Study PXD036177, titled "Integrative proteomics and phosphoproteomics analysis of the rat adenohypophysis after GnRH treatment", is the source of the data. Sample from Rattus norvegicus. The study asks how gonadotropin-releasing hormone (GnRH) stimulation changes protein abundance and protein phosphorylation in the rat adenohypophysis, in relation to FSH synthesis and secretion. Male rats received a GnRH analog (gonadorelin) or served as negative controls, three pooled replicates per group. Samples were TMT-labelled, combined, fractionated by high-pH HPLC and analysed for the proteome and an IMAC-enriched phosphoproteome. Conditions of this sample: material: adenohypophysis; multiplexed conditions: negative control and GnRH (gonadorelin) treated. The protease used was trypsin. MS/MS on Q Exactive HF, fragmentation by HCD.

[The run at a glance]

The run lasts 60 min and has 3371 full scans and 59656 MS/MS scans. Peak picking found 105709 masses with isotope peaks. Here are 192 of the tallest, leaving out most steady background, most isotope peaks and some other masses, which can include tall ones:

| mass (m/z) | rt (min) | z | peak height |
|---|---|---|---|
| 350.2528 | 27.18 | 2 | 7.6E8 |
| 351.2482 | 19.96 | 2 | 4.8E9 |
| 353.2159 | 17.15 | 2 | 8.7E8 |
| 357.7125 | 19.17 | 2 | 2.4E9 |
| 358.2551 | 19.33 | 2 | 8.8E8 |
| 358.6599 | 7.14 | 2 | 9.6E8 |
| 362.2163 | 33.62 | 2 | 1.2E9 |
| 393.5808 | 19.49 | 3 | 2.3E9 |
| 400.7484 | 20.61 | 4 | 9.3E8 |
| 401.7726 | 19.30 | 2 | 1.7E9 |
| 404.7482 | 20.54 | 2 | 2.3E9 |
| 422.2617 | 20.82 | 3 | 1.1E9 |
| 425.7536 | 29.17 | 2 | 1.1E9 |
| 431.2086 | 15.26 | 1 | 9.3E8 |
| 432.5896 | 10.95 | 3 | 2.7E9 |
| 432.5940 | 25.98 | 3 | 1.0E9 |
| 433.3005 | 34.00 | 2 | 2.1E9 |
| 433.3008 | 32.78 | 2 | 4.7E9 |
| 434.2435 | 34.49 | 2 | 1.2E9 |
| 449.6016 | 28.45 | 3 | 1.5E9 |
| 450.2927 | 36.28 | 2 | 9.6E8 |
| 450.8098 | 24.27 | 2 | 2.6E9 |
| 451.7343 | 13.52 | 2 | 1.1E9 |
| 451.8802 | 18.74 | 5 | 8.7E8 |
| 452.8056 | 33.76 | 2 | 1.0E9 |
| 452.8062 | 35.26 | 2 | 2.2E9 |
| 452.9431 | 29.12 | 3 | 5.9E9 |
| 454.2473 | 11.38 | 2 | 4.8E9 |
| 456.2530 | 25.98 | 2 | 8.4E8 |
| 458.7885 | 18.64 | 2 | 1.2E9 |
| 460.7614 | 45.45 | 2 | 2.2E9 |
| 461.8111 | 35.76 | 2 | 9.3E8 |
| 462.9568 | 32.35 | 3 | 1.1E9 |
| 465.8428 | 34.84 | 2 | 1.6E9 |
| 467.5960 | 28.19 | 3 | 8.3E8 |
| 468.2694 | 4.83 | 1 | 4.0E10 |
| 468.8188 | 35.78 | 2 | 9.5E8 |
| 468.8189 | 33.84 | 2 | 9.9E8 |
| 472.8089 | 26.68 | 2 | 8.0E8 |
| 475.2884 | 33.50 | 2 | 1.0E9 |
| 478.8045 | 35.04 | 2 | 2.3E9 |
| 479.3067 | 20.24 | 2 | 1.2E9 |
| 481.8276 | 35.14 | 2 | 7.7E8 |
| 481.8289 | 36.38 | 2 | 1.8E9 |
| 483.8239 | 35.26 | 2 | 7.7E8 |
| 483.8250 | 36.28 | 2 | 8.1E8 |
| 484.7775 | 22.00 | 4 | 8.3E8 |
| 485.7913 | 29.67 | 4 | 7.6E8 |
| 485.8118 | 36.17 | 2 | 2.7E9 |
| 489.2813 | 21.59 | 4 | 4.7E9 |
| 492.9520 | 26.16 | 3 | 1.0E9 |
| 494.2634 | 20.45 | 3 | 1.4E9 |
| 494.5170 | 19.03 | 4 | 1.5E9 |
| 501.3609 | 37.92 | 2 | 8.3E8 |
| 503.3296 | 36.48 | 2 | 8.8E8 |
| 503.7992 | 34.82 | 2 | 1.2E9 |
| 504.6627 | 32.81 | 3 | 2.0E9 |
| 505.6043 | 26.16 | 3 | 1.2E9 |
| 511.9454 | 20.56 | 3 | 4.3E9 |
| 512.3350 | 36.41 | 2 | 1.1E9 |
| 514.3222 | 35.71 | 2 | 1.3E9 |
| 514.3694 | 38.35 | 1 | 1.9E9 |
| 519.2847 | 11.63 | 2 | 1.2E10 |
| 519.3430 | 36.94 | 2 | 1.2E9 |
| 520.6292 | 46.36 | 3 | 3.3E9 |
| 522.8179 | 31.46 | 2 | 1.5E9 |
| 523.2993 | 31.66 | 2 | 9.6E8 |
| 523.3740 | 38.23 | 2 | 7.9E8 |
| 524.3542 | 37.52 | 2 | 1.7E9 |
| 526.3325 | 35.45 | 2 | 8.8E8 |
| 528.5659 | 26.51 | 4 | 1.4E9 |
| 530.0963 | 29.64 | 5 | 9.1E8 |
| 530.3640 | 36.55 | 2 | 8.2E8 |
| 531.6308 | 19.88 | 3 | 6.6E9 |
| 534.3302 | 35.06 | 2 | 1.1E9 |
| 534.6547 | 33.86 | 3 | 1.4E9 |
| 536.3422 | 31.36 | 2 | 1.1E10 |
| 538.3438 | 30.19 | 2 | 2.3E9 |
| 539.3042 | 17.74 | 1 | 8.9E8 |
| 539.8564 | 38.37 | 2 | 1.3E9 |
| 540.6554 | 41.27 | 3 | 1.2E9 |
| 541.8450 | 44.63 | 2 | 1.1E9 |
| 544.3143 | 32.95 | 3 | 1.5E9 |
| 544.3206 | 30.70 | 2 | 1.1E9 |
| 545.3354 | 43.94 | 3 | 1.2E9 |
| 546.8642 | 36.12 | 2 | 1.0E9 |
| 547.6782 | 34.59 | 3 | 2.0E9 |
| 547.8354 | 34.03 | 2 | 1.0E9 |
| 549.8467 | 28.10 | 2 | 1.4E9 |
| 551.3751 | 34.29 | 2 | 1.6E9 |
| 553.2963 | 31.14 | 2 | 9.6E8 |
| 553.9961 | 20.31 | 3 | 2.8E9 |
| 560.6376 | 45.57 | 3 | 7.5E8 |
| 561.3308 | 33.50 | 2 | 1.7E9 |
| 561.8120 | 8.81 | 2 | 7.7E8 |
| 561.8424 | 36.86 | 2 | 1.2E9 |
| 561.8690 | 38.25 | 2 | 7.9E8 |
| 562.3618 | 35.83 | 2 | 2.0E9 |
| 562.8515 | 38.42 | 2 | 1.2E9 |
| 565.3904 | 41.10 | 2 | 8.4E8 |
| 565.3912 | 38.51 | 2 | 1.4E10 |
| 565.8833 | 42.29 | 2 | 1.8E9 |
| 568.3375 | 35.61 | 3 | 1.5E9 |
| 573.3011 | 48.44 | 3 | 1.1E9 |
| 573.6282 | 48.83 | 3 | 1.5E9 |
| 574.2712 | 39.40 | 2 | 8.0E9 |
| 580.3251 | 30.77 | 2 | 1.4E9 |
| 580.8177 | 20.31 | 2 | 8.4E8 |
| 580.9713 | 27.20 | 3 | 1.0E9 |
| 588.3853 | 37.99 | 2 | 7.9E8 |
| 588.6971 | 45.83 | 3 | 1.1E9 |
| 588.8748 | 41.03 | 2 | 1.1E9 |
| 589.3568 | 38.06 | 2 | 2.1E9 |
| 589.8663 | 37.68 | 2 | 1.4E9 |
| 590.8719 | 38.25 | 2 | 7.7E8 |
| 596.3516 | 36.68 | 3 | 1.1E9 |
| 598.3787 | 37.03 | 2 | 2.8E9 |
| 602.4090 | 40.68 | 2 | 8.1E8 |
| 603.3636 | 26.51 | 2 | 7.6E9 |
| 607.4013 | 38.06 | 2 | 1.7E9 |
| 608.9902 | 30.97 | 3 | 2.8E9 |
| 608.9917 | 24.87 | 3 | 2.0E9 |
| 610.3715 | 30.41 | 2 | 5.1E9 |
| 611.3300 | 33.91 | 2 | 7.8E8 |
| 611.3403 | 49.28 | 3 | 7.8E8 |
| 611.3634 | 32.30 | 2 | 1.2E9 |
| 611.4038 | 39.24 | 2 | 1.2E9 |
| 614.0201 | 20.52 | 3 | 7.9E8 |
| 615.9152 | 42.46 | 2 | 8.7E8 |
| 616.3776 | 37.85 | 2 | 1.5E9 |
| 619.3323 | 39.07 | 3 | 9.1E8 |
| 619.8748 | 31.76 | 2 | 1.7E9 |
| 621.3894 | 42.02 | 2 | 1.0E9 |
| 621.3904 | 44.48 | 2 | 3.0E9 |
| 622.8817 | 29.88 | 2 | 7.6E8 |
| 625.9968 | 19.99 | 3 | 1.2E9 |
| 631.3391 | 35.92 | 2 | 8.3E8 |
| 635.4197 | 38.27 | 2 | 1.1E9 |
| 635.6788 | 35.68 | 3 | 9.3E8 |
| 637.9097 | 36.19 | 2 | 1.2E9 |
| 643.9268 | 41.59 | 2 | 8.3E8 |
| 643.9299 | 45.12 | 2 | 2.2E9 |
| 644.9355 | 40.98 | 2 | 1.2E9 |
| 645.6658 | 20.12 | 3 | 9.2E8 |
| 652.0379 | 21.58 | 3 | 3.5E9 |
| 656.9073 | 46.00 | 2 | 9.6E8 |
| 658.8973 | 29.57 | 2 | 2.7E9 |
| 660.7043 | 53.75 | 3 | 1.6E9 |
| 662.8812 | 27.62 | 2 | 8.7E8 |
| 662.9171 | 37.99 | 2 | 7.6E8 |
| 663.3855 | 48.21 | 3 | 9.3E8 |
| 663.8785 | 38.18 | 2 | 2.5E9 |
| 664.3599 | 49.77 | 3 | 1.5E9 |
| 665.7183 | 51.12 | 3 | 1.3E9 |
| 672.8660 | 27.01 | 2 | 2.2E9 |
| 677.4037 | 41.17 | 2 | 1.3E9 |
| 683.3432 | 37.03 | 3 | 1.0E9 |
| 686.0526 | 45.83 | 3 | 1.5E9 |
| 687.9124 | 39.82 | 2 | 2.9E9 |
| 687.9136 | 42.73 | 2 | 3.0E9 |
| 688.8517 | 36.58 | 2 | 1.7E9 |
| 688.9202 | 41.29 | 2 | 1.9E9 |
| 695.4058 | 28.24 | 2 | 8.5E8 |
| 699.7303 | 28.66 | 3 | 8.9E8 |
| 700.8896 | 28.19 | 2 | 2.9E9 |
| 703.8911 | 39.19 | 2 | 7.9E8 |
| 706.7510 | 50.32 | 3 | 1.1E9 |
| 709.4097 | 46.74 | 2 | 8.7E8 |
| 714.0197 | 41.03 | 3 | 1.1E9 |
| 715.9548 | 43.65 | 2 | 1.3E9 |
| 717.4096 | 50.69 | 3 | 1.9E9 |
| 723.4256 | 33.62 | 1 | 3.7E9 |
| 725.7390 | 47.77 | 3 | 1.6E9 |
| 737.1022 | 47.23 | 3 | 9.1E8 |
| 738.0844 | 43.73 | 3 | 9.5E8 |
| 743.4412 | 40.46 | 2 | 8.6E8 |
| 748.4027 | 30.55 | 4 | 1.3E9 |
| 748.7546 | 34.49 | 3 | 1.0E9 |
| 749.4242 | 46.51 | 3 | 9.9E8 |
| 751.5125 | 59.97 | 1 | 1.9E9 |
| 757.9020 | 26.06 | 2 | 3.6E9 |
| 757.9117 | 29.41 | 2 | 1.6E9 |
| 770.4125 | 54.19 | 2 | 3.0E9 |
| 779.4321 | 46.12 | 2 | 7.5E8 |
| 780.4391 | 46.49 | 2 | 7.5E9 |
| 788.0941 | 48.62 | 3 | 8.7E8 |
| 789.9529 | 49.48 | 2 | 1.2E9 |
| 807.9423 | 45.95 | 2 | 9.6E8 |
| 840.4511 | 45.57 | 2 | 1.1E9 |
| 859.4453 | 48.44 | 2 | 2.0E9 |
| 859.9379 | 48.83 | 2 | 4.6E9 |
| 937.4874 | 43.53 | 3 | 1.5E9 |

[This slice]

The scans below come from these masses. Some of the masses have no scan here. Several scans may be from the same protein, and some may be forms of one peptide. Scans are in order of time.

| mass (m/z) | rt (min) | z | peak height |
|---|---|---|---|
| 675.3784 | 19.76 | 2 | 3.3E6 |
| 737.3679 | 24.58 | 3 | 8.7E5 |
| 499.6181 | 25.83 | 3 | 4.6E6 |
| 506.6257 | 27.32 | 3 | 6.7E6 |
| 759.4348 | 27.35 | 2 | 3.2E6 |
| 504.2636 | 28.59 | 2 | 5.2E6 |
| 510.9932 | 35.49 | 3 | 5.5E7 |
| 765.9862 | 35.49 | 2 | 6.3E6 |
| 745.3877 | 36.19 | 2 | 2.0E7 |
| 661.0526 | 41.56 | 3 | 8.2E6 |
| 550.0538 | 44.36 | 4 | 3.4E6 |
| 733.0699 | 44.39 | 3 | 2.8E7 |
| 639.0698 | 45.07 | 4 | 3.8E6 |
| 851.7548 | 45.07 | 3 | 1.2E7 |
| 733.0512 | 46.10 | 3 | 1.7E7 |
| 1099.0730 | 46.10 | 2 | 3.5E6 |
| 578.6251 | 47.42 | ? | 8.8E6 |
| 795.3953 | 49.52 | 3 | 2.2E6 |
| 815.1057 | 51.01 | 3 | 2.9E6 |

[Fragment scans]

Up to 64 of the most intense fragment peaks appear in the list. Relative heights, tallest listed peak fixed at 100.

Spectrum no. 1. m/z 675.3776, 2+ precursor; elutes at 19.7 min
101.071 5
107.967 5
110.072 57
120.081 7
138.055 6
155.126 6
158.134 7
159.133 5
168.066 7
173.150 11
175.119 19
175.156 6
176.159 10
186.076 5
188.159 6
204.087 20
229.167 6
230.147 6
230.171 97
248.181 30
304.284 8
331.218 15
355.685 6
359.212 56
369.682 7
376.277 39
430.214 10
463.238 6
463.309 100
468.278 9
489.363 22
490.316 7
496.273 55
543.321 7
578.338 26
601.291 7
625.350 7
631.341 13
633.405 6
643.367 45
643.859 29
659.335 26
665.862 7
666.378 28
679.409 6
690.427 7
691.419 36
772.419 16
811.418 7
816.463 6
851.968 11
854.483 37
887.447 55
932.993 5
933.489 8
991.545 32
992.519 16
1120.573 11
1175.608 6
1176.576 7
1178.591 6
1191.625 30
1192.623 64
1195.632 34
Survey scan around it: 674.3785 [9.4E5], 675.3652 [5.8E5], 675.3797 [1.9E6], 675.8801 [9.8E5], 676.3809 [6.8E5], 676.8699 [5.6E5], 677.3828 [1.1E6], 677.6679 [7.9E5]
Peak labels: 110.072 is imm. H | 230.171 is tag ion | 331.218 is a1 | 359.212 is b1 | 376.277 is y1 | 463.309 is y2 | 468.278 is a2 | 496.273 is b2 | 578.338 is y3 | 631.341 is a3 | 659.335 is b3 | 666.378 is p-H2O^2 | 691.419 is y4 | 772.419 is b4 | 854.483 is y5 | 887.447 is b5 | 991.545 is y6
Candidate: (+229.16)-EHYLDSK(+229.16) [firm]

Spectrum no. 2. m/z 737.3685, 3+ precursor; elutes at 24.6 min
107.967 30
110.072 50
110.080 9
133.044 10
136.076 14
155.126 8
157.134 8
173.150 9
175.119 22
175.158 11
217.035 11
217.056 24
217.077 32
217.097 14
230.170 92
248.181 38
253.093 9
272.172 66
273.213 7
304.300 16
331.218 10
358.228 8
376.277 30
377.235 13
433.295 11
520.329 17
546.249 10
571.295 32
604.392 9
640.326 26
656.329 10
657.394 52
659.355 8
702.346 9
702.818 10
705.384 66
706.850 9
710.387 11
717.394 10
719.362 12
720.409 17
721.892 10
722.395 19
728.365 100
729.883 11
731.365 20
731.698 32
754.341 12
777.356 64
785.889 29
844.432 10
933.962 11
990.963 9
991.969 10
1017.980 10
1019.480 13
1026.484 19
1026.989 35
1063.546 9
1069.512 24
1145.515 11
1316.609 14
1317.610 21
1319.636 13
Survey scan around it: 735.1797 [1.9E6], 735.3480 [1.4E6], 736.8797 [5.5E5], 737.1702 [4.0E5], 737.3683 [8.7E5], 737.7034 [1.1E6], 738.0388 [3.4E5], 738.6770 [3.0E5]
Peak labels: 110.072 is imm. H | 230.170 is tag ion | 376.277 is y1 | 433.295 is y2 | 520.329 is y3 | 571.295 is y8^2 | 640.326 is b4 | 657.394 is y4 | 731.365 is p-H2O^3 | 731.698 is p-NH3^3 | 777.356 is b12^2 | 785.889 is y12^2 | 1069.512 is b8
Candidate: (+229.16)-GHTDSVQDISFDHSGK(+229.16) + a sodium ion in place of a proton (+21.982 Da) (site open) [tentative]

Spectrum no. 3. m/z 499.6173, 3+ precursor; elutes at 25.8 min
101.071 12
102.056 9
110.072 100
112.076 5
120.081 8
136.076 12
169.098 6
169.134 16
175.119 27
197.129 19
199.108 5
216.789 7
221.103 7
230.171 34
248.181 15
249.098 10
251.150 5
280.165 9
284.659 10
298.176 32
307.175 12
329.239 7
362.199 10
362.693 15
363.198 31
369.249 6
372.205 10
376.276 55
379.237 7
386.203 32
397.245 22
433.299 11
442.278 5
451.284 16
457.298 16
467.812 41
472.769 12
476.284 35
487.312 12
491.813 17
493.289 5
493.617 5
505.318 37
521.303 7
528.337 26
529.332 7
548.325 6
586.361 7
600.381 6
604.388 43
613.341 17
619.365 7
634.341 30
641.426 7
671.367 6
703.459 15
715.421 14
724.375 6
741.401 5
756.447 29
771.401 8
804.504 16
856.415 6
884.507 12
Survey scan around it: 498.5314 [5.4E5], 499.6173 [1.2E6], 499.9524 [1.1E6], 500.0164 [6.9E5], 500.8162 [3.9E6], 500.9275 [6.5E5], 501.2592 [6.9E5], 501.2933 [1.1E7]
Peak labels: 101.071 is imm. Q | 110.072 is imm. H | 175.119 is y1 | 230.171 is tag ion | 307.175 is y5^2 | 329.239 is b1 | 362.199 is y6-H2O^2 | 362.693 is y6-NH3^2 | 363.198 is y3 | 457.298 is b2 | 476.284 is y4 | 493.617 is p-H2O^3 | 528.337 is b3 | 613.341 is y5 | 641.426 is b4 | 724.375 is y6-NH3 | 741.401 is y6 | 756.447 is b5 | 884.507 is b6
Candidate: (+229.16)-VQALDQHLSTR [firm]

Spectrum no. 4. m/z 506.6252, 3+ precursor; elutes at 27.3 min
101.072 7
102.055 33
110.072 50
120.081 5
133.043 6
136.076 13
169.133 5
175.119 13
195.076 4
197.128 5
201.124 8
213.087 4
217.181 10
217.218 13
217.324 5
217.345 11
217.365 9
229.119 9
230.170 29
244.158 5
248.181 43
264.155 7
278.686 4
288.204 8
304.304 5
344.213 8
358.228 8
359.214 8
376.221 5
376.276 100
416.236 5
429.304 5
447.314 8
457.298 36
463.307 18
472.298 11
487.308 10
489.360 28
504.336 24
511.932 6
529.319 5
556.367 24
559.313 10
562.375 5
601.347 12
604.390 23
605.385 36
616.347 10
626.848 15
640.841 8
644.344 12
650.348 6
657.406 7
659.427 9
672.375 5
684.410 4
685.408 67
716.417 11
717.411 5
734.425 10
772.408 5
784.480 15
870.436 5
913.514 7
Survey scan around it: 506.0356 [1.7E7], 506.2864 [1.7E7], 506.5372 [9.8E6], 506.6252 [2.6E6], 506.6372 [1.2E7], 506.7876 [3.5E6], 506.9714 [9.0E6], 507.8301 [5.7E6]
Peak labels: 101.072 is imm. Q | 230.170 is tag ion | 376.276 is y1 | 416.236 is b2 | 463.307 is y2 | 529.319 is b3 | 562.375 is y3 | 616.347 is a4 | 644.344 is b4 | 659.427 is y4 | 772.408 is b5
Candidate: (+229.16)-ADIDQSPVSK(+229.16) [firm]

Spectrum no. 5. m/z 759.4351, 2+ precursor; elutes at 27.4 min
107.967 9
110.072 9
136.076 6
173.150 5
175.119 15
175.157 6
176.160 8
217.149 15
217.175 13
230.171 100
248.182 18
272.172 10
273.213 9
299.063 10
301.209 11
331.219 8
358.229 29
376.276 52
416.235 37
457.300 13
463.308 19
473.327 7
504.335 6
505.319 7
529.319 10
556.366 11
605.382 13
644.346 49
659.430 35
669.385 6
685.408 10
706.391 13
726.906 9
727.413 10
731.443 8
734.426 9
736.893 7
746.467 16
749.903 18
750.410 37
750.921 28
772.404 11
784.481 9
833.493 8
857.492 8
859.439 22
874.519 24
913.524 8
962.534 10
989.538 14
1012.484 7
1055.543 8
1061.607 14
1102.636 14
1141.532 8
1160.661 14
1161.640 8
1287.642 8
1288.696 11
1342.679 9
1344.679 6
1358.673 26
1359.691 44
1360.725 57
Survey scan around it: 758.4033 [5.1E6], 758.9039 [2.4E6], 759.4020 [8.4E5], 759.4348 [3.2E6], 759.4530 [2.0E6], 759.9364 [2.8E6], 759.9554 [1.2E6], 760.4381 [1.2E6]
Same neutral mass as scan 4, in a different charge state and at about the same time. The peaks in common include that scan's b2, b3, b4, b5, y1, y2 and y4.
Peak labels: 230.171 is tag ion | 273.213 is a1 | 301.209 is b1 | 376.276 is y1 | 416.235 is b2 | 463.308 is y2 | 529.319 is b3 | 644.346 is b4 | 659.430 is y4 | 746.467 is y5 | 750.921 is p-NH3^2 | 772.404 is b5 | 857.492 is y6-NH3 | 859.439 is b6 | 874.519 is y6 | 989.538 is y7 | 1102.636 is y8
Candidate: (+229.16)-ADIDQSPVSK(+229.16) [firm]
Another precursor seems to contribute: (+229.16)-QVVEVETQK(+229.16) (2+), giving 457.300 is b2 | 504.335 is y2 | 556.366 is b3 | 605.382 is y3 | 685.408 is b4 | 734.426 is y4 | 784.481 is b5 | 833.493 is y5 | 913.524 is b6 | 962.534 is y6 | 1061.607 is y7

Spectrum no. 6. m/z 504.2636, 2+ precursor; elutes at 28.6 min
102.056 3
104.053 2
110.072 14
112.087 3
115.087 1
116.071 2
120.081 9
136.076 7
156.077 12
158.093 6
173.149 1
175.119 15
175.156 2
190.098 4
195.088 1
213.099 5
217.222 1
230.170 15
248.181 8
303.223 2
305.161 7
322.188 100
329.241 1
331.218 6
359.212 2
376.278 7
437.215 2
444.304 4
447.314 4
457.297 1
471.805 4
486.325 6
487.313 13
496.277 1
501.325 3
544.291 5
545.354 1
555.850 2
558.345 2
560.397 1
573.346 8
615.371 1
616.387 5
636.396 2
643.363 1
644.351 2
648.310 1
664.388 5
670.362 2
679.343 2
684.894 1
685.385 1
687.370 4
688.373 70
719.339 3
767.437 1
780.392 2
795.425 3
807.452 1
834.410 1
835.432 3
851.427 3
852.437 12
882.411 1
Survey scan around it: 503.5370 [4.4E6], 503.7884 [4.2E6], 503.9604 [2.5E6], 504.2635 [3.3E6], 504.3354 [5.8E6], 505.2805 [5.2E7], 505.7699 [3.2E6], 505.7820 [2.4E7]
Peak labels: 104.053 is imm. M | 110.072 is imm. H | 136.076 is imm. Y | 156.077 is y1 | 195.088 is y2-H2O | 213.099 is y2 | 230.170 is tag ion | 501.325 is b3 | 636.396 is a4 | 664.388 is b4 | 767.437 is a5 | 795.425 is b5
Candidate: (+229.16)-LGTYMGH [tentative]

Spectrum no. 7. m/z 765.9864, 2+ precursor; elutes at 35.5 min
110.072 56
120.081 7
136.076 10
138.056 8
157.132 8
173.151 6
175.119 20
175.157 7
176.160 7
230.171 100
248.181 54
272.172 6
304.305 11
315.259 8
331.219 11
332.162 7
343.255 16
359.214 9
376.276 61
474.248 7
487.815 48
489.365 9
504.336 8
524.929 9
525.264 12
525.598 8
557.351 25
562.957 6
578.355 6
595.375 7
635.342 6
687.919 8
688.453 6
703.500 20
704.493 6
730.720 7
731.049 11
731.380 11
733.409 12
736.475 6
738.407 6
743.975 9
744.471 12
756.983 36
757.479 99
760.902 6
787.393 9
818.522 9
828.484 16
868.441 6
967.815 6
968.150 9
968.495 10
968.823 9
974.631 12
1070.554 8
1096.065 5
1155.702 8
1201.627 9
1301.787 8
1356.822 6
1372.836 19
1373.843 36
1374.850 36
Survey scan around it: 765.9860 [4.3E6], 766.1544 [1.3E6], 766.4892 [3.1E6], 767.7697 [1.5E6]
Peak labels: 230.171 is tag ion | 315.259 is a1 | 343.255 is b1 | 376.276 is y1 | 487.815 is y6^2 | 489.365 is y2 | 557.351 is b3 | 578.355 is b8^2 | 703.500 is y4 | 756.983 is p-H2O^2 | 757.479 is p-NH3^2 | 818.522 is y5 | 828.484 is b5 | 974.631 is y6 | 1155.702 is b8
Candidate: (+229.16)-LVDRDTLLK(+229.16) [good]

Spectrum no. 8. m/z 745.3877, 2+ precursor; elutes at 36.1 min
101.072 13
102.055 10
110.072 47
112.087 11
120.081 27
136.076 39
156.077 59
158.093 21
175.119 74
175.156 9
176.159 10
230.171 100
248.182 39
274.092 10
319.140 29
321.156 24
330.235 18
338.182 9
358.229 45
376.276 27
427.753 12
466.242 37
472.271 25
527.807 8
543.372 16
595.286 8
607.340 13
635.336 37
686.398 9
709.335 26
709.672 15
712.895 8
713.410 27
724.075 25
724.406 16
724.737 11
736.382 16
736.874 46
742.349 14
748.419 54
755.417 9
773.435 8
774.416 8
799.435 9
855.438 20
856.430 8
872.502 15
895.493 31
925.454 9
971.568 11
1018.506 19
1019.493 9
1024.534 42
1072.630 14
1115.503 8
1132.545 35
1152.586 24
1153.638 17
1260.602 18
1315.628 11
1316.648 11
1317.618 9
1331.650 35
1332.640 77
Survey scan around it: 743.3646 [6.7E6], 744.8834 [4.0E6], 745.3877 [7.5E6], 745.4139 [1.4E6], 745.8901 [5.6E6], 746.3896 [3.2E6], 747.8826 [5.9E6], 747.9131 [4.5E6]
Peak labels: 101.072 is imm. Q | 102.055 is imm. E | 112.087 is imm. R-NH3 | 120.081 is imm. F | 136.076 is imm. Y | 158.093 is y1-NH3 | 175.119 is y1 | 230.171 is tag ion | 321.156 is y2-NH3 | 330.235 is a1 | 338.182 is y2 | 358.229 is b1 | 466.242 is y3 | 472.271 is b2 | 595.286 is y4 | 607.340 is a3 | 635.336 is b3 | 736.382 is p-H2O^2 | 736.874 is p-NH3^2 | 742.349 is y5 | 748.419 is b4 | 855.438 is y6 | 895.493 is b5 | 1018.506 is y7 | 1024.534 is b6 | 1115.503 is y8-NH3 | 1132.545 is y8 | 1152.586 is b7
Candidate: (+229.16)-QNYLFEQYR [firm]

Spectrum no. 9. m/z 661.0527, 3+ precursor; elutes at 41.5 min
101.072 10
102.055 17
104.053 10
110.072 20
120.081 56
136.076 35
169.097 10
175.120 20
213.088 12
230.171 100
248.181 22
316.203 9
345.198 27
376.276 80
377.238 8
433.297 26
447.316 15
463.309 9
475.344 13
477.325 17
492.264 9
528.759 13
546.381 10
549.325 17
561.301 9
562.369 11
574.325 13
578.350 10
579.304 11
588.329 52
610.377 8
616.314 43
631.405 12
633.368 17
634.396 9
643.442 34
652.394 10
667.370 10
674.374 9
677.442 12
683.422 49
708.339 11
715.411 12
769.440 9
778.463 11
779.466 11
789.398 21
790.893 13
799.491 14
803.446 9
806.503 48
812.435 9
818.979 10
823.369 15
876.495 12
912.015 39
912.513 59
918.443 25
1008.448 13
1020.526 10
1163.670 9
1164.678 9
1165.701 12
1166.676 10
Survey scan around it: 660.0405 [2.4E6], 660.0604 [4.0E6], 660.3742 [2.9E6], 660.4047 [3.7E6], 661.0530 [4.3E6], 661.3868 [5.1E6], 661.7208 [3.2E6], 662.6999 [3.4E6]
Peak labels: 104.053 is imm. M | 120.081 is imm. F | 230.171 is tag ion | 345.198 is b1 | 376.276 is y1 | 475.344 is y2 | 588.329 is b7^2 | 616.314 is b4 | 683.422 is y8^2 | 769.440 is y10^2 | 803.446 is b11^2 | 806.503 is y5 | 818.979 is y11^2
Candidate: (+229.16)-DVGDAMK(+229.16)PFSVK(+229.16) [firm]

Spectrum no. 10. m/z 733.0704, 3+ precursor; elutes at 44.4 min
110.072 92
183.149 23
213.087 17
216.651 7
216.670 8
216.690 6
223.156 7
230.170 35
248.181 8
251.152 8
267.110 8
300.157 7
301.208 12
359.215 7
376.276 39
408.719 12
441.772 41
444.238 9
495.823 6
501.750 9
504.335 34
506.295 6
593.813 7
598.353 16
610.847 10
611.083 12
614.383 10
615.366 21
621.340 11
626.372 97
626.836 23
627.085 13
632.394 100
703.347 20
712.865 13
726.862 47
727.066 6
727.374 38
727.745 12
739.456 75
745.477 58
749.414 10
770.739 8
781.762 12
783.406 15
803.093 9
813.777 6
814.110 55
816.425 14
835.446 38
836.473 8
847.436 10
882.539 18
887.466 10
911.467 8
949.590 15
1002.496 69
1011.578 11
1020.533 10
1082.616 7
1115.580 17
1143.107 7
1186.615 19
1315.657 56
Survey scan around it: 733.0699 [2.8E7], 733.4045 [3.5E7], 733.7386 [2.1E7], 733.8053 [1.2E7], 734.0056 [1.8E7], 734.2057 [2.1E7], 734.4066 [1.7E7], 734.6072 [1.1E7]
Peak labels: 110.072 is imm. H | 223.156 is int HI-CO | 230.170 is tag ion | 251.152 is int HI | 267.110 is int EH | 300.157 is int LAD | 359.215 is b1 | 376.276 is y1 | 441.772 is y5^2 | 504.335 is y2 | 506.295 is y6^2 | 598.353 is y8^2 | 614.383 is y3-H2O | 615.366 is y3-NH3 | 632.394 is y3 | 703.347 is b4 | 726.862 is b11^2 | 727.066 is p-H2O^3 | 745.477 is y4 | 783.406 is b12^2 | 816.425 is b5 | 847.436 is b13^2 | 882.539 is y5 | 887.466 is b6 | 911.467 is b14^2 | 1002.496 is b7 | 1011.578 is y6 | 1082.616 is y7 | 1115.580 is b8 | 1186.615 is b9 | 1315.657 is b10
Candidate: (+229.16)-EQSELADLAEHIQQK(+229.16) [firm]

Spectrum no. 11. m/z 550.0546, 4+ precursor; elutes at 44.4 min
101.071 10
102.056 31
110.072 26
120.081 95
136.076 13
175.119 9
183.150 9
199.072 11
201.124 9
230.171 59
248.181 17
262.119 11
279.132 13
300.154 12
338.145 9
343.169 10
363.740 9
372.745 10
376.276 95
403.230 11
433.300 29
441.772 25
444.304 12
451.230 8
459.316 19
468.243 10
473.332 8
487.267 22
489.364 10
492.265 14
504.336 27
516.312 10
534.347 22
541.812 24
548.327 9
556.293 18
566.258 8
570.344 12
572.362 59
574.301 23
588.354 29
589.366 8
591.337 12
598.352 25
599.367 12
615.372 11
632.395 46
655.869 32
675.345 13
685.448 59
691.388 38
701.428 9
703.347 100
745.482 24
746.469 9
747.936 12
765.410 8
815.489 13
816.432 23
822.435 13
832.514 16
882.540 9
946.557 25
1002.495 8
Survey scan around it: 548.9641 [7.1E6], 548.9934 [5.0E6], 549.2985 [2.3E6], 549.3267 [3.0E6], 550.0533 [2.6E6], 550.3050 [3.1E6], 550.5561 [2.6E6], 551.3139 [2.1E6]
Same neutral mass as scan 10, at another charge and at about the same time. The peaks in common include that scan's b7, y1, y2, y3, y4, y5, y5^2 and y8^2.
Peak labels: 101.071 is imm. Q | 102.056 is imm. E | 110.072 is imm. H | 230.171 is tag ion | 300.154 is int LAD | 338.145 is int AEH | 376.276 is y1 | 441.772 is y5^2 | 451.230 is int LAEH | 487.267 is b2 | 504.336 is y2 | 541.812 is y7^2 | 556.293 is b3-H2O | 574.301 is b3 | 598.352 is y8^2 | 615.372 is y3-NH3 | 632.395 is y3 | 655.869 is y9^2 | 691.388 is y10^2 | 703.347 is b4 | 745.482 is y4 | 747.936 is y11^2 | 816.432 is b5 | 882.540 is y5 | 1002.495 is b7
Candidate: (+229.16)-EQSELADLAEHIQQK(+229.16) [firm]

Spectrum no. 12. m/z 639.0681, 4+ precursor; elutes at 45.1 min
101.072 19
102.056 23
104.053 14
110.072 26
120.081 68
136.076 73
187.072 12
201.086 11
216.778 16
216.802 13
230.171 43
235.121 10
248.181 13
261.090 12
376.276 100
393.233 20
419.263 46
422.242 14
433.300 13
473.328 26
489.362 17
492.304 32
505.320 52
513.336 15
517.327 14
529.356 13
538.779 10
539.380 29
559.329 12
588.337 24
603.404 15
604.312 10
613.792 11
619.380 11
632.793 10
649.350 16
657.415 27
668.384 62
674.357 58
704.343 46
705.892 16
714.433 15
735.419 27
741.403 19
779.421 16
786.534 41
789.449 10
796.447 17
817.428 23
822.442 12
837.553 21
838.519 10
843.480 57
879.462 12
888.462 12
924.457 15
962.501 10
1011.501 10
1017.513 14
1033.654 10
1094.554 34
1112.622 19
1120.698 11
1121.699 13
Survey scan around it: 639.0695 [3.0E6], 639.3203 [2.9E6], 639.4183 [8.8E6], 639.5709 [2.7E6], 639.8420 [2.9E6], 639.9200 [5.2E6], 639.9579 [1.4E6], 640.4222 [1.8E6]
Peak labels: 101.072 is imm. Q | 102.056 is imm. E | 104.053 is imm. M | 136.076 is imm. Y | 230.171 is tag ion | 376.276 is y1 | 505.320 is y2 | 559.329 is b3 | 668.384 is y3 | 674.357 is b4 | 779.421 is y4-NH3 | 796.447 is y4 | 924.457 is b6 | 1011.501 is b7
Candidate: (+229.16)-DTLDYSSNTMESALQYEK(+229.16) [good]
Another precursor seems to contribute: (+229.16)-SQDSGIAEMEELPVPHNIK(+229.16) (4+), giving 489.362 is y2 | 603.404 is y3 | 704.343 is b5 | 817.428 is b6 | 888.462 is b7 | 1017.513 is b8

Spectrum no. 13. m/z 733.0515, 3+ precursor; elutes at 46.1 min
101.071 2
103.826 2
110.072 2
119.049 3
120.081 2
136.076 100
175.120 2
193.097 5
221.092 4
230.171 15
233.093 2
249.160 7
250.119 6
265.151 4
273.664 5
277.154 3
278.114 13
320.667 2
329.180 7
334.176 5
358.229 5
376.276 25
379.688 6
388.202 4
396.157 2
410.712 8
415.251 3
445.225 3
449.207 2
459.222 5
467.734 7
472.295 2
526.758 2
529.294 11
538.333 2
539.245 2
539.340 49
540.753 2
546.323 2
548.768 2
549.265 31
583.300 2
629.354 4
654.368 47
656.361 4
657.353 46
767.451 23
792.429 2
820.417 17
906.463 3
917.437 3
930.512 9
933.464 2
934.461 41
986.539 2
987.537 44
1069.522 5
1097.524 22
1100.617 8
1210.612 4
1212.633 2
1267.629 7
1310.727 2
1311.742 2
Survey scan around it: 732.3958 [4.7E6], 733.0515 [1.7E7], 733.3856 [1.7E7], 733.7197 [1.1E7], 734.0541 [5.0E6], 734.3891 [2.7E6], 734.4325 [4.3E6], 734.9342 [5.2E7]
Peak labels: 101.071 is imm. Q | 136.076 is imm. Y | 193.097 is int GY-CO | 221.092 is int GY | 230.171 is tag ion | 249.160 is int YI-CO | 250.119 is int YN-CO | 277.154 is int YI | 278.114 is int YN | 334.176 is int YIG | 358.229 is b2 | 376.276 is y1 | 415.251 is b3 | 449.207 is int GYLD | 529.294 is b4 | 539.340 is y2 | 629.354 is a5 | 654.368 is y3 | 657.353 is b5 | 767.451 is y4 | 820.417 is b6 | 906.463 is a7 | 917.437 is b7-NH3 | 930.512 is y5 | 934.461 is b7 | 987.537 is y6 | 1069.522 is a8 | 1097.524 is b8 | 1100.617 is y7 | 1210.612 is b9 | 1267.629 is b10
Candidate: (+229.16)-GAGNQYNYIGYLDYK(+229.16) [firm]

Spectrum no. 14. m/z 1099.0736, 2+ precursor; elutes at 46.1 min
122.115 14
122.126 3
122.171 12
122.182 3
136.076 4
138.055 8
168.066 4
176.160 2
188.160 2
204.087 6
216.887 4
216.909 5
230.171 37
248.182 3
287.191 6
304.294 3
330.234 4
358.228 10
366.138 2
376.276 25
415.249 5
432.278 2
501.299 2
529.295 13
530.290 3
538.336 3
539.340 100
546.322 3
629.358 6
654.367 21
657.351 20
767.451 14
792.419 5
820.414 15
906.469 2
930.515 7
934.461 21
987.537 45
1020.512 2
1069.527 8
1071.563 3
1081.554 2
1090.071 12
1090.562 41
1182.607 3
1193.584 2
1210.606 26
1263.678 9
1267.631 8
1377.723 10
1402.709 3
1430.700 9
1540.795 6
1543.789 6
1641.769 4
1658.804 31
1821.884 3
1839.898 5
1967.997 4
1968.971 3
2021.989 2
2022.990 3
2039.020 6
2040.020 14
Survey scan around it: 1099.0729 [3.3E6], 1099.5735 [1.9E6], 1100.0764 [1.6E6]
The same neutral mass as scan 13, in a different charge state and at about the same time. The peaks in common include scan 13's b9, b10, y1, y2, y3, y4, y5 and y6.
Peak labels: 136.076 is imm. Y | 230.171 is tag ion | 287.191 is b1 | 330.234 is a2 | 358.228 is b2 | 376.276 is y1 | 415.249 is b3 | 501.299 is a4 | 529.295 is b4 | 539.340 is y2 | 629.358 is a5 | 654.367 is y3 | 657.351 is b5 | 767.451 is y4 | 792.419 is a6 | 820.414 is b6 | 906.469 is a7 | 930.515 is y5 | 934.461 is b7 | 987.537 is y6 | 1090.071 is p-H2O^2 | 1090.562 is p-NH3^2 | 1182.607 is a9 | 1193.584 is b9-NH3 | 1210.606 is b9 | 1263.678 is y8 | 1267.631 is b10 | 1377.723 is y9 | 1430.700 is b11 | 1540.795 is y10 | 1543.789 is b12 | 1641.769 is b13-NH3 | 1658.804 is b13 | 1821.884 is b14 | 1839.898 is y13
Candidate: (+229.16)-GAGNQYNYIGYLDYK(+229.16) [firm]

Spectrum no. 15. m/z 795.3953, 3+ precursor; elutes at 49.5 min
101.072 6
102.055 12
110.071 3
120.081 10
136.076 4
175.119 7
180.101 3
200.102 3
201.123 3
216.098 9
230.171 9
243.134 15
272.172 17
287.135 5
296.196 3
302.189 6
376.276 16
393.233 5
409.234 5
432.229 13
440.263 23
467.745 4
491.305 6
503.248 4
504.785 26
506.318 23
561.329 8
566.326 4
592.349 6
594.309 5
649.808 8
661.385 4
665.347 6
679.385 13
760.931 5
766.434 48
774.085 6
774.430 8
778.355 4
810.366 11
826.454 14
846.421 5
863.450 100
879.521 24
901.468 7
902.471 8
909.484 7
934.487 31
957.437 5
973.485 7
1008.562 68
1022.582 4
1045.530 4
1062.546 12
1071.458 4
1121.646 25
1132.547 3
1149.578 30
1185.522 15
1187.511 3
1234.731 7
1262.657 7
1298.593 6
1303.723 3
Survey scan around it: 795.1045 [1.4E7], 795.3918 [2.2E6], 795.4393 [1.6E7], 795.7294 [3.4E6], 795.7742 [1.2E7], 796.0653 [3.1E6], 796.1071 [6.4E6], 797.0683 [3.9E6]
Peak labels: 120.081 is imm. F | 230.171 is tag ion | 376.276 is y1 | 491.305 is y2 | 592.349 is y3 | 679.385 is y4 | 810.366 is b5 | 826.454 is y5 | 909.484 is y6-CH4SO | 957.437 is b6 | 973.485 is y6 | 1185.522 is b9 | 1298.593 is b10
Candidate: (+229.16)-TC(+57.02)GFDFGGNIIM(+15.99)FSTDK(+229.16) [firm]
Another precursor seems to contribute: (+229.16)-YLPYLELLSQAPTANAHPR (3+), giving 175.119 is y1 | 272.172 is y2 | 409.234 is y3 | 506.318 is b2 | 594.309 is y5 | 665.347 is y6 | 766.434 is b4 | 863.450 is y8 | 879.521 is b5 | 934.487 is y9 | 1008.562 is b6 | 1062.546 is y10 | 1121.646 is b7 | 1149.578 is y11 | 1234.731 is b8 | 1262.657 is y12

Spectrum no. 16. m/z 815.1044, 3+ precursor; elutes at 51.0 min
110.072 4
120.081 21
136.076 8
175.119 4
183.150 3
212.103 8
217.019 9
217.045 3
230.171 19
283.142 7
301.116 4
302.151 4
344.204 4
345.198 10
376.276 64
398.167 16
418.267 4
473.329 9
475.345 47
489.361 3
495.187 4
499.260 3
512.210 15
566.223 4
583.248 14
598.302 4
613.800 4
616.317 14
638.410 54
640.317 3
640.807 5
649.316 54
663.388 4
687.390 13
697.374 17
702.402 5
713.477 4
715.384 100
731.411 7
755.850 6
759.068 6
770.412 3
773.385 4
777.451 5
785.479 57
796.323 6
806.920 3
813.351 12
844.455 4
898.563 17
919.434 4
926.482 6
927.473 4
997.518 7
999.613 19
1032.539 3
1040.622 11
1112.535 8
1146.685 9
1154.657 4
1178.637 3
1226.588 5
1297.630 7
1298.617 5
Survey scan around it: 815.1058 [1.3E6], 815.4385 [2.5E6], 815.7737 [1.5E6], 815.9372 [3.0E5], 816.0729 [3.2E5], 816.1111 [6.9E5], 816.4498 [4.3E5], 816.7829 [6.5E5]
Peak labels: 120.081 is imm. F | 136.076 is imm. Y | 212.103 is int PN | 230.171 is tag ion | 283.142 is int PNA | 301.116 is int NAD | 345.198 is b1 | 376.276 is y1 | 398.167 is int PNAD | 475.345 is y2 | 512.210 is int PNADN | 583.248 is int PNADNA | 598.302 is b4-H2O | 616.317 is b4 | 638.410 is y3 | 687.390 is a5 | 697.374 is b5-H2O | 715.384 is b5 | 785.479 is y4 | 898.563 is y5 | 926.482 is b7 | 997.518 is b8 | 999.613 is y6 | 1146.685 is y7 | 1226.588 is b10 | 1297.630 is b11
Candidate: (+229.16)-DPSSVPNADNAFTLFYVK(+229.16) [firm]

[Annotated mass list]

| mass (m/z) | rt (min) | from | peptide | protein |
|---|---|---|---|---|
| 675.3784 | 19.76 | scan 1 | (+229.16)-EHYLDSK(+229.16) | Cog3 |
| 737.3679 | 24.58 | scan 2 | (+229.16)-GHTDSVQDISFDHSGK(+229.16), carrying a sodium ion in place of a proton (+21.982 Da) at an undetermined site (only a guess) | Pafah1b1, if the peptide is right |
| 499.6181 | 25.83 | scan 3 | (+229.16)-VQALDQHLSTR | Cars1 |
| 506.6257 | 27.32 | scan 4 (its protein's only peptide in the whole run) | (+229.16)-ADIDQSPVSK(+229.16) | Ppig (rests on one peptide) |
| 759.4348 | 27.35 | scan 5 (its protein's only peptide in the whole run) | (+229.16)-ADIDQSPVSK(+229.16) | Ppig (rests on one peptide) |
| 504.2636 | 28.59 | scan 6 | (+229.16)-LGTYMGH (only a guess) | Eif3i, if the peptide is right |
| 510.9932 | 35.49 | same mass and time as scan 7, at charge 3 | (+229.16)-LVDRDTLLK(+229.16) | Cars1 |
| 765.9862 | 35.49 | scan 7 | (+229.16)-LVDRDTLLK(+229.16) | Cars1 |
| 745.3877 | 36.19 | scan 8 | (+229.16)-QNYLFEQYR | Cars1 |
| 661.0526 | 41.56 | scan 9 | (+229.16)-DVGDAMK(+229.16)PFSVK(+229.16) | Cars1 |
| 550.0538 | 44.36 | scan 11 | (+229.16)-EQSELADLAEHIQQK(+229.16) | Cog3 |
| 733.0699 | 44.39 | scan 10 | (+229.16)-EQSELADLAEHIQQK(+229.16) | Cog3 |
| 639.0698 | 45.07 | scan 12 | (+229.16)-DTLDYSSNTMESALQYEK(+229.16) | Cars1 |
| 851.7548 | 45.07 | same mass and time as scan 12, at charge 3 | (+229.16)-DTLDYSSNTMESALQYEK(+229.16) | Cars1 |
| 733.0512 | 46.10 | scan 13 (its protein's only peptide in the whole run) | (+229.16)-GAGNQYNYIGYLDYK(+229.16) | Glt8d1 (rests on one peptide) |
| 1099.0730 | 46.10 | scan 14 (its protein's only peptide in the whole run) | (+229.16)-GAGNQYNYIGYLDYK(+229.16) | Glt8d1 (rests on one peptide) |
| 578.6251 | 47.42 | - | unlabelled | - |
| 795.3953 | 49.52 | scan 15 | (+229.16)-TC(+57.02)GFDFGGNIIM(+15.99)FSTDK(+229.16) | Eif3i |
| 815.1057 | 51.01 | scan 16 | (+229.16)-DPSSVPNADNAFTLFYVK(+229.16) | Cog3 |

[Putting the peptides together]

- Scans 1, 10, 11 and 16: 3 peptides of Conserved oligomeric Golgi complex subunit 3 (Cog3, A0ABK0LEZ8). These scans cover residues 248-262, 348-365 and 746-752 of its 887 residues.
- Scans 3, 7, 8, 9 and 12: 5 peptides of Cysteine--tRNA ligase, cytoplasmic (Cars1, A6HYC6). These scans cover residues 25-35, 191-199, 211-222, 523-540 and 724-732 of its 831 residues.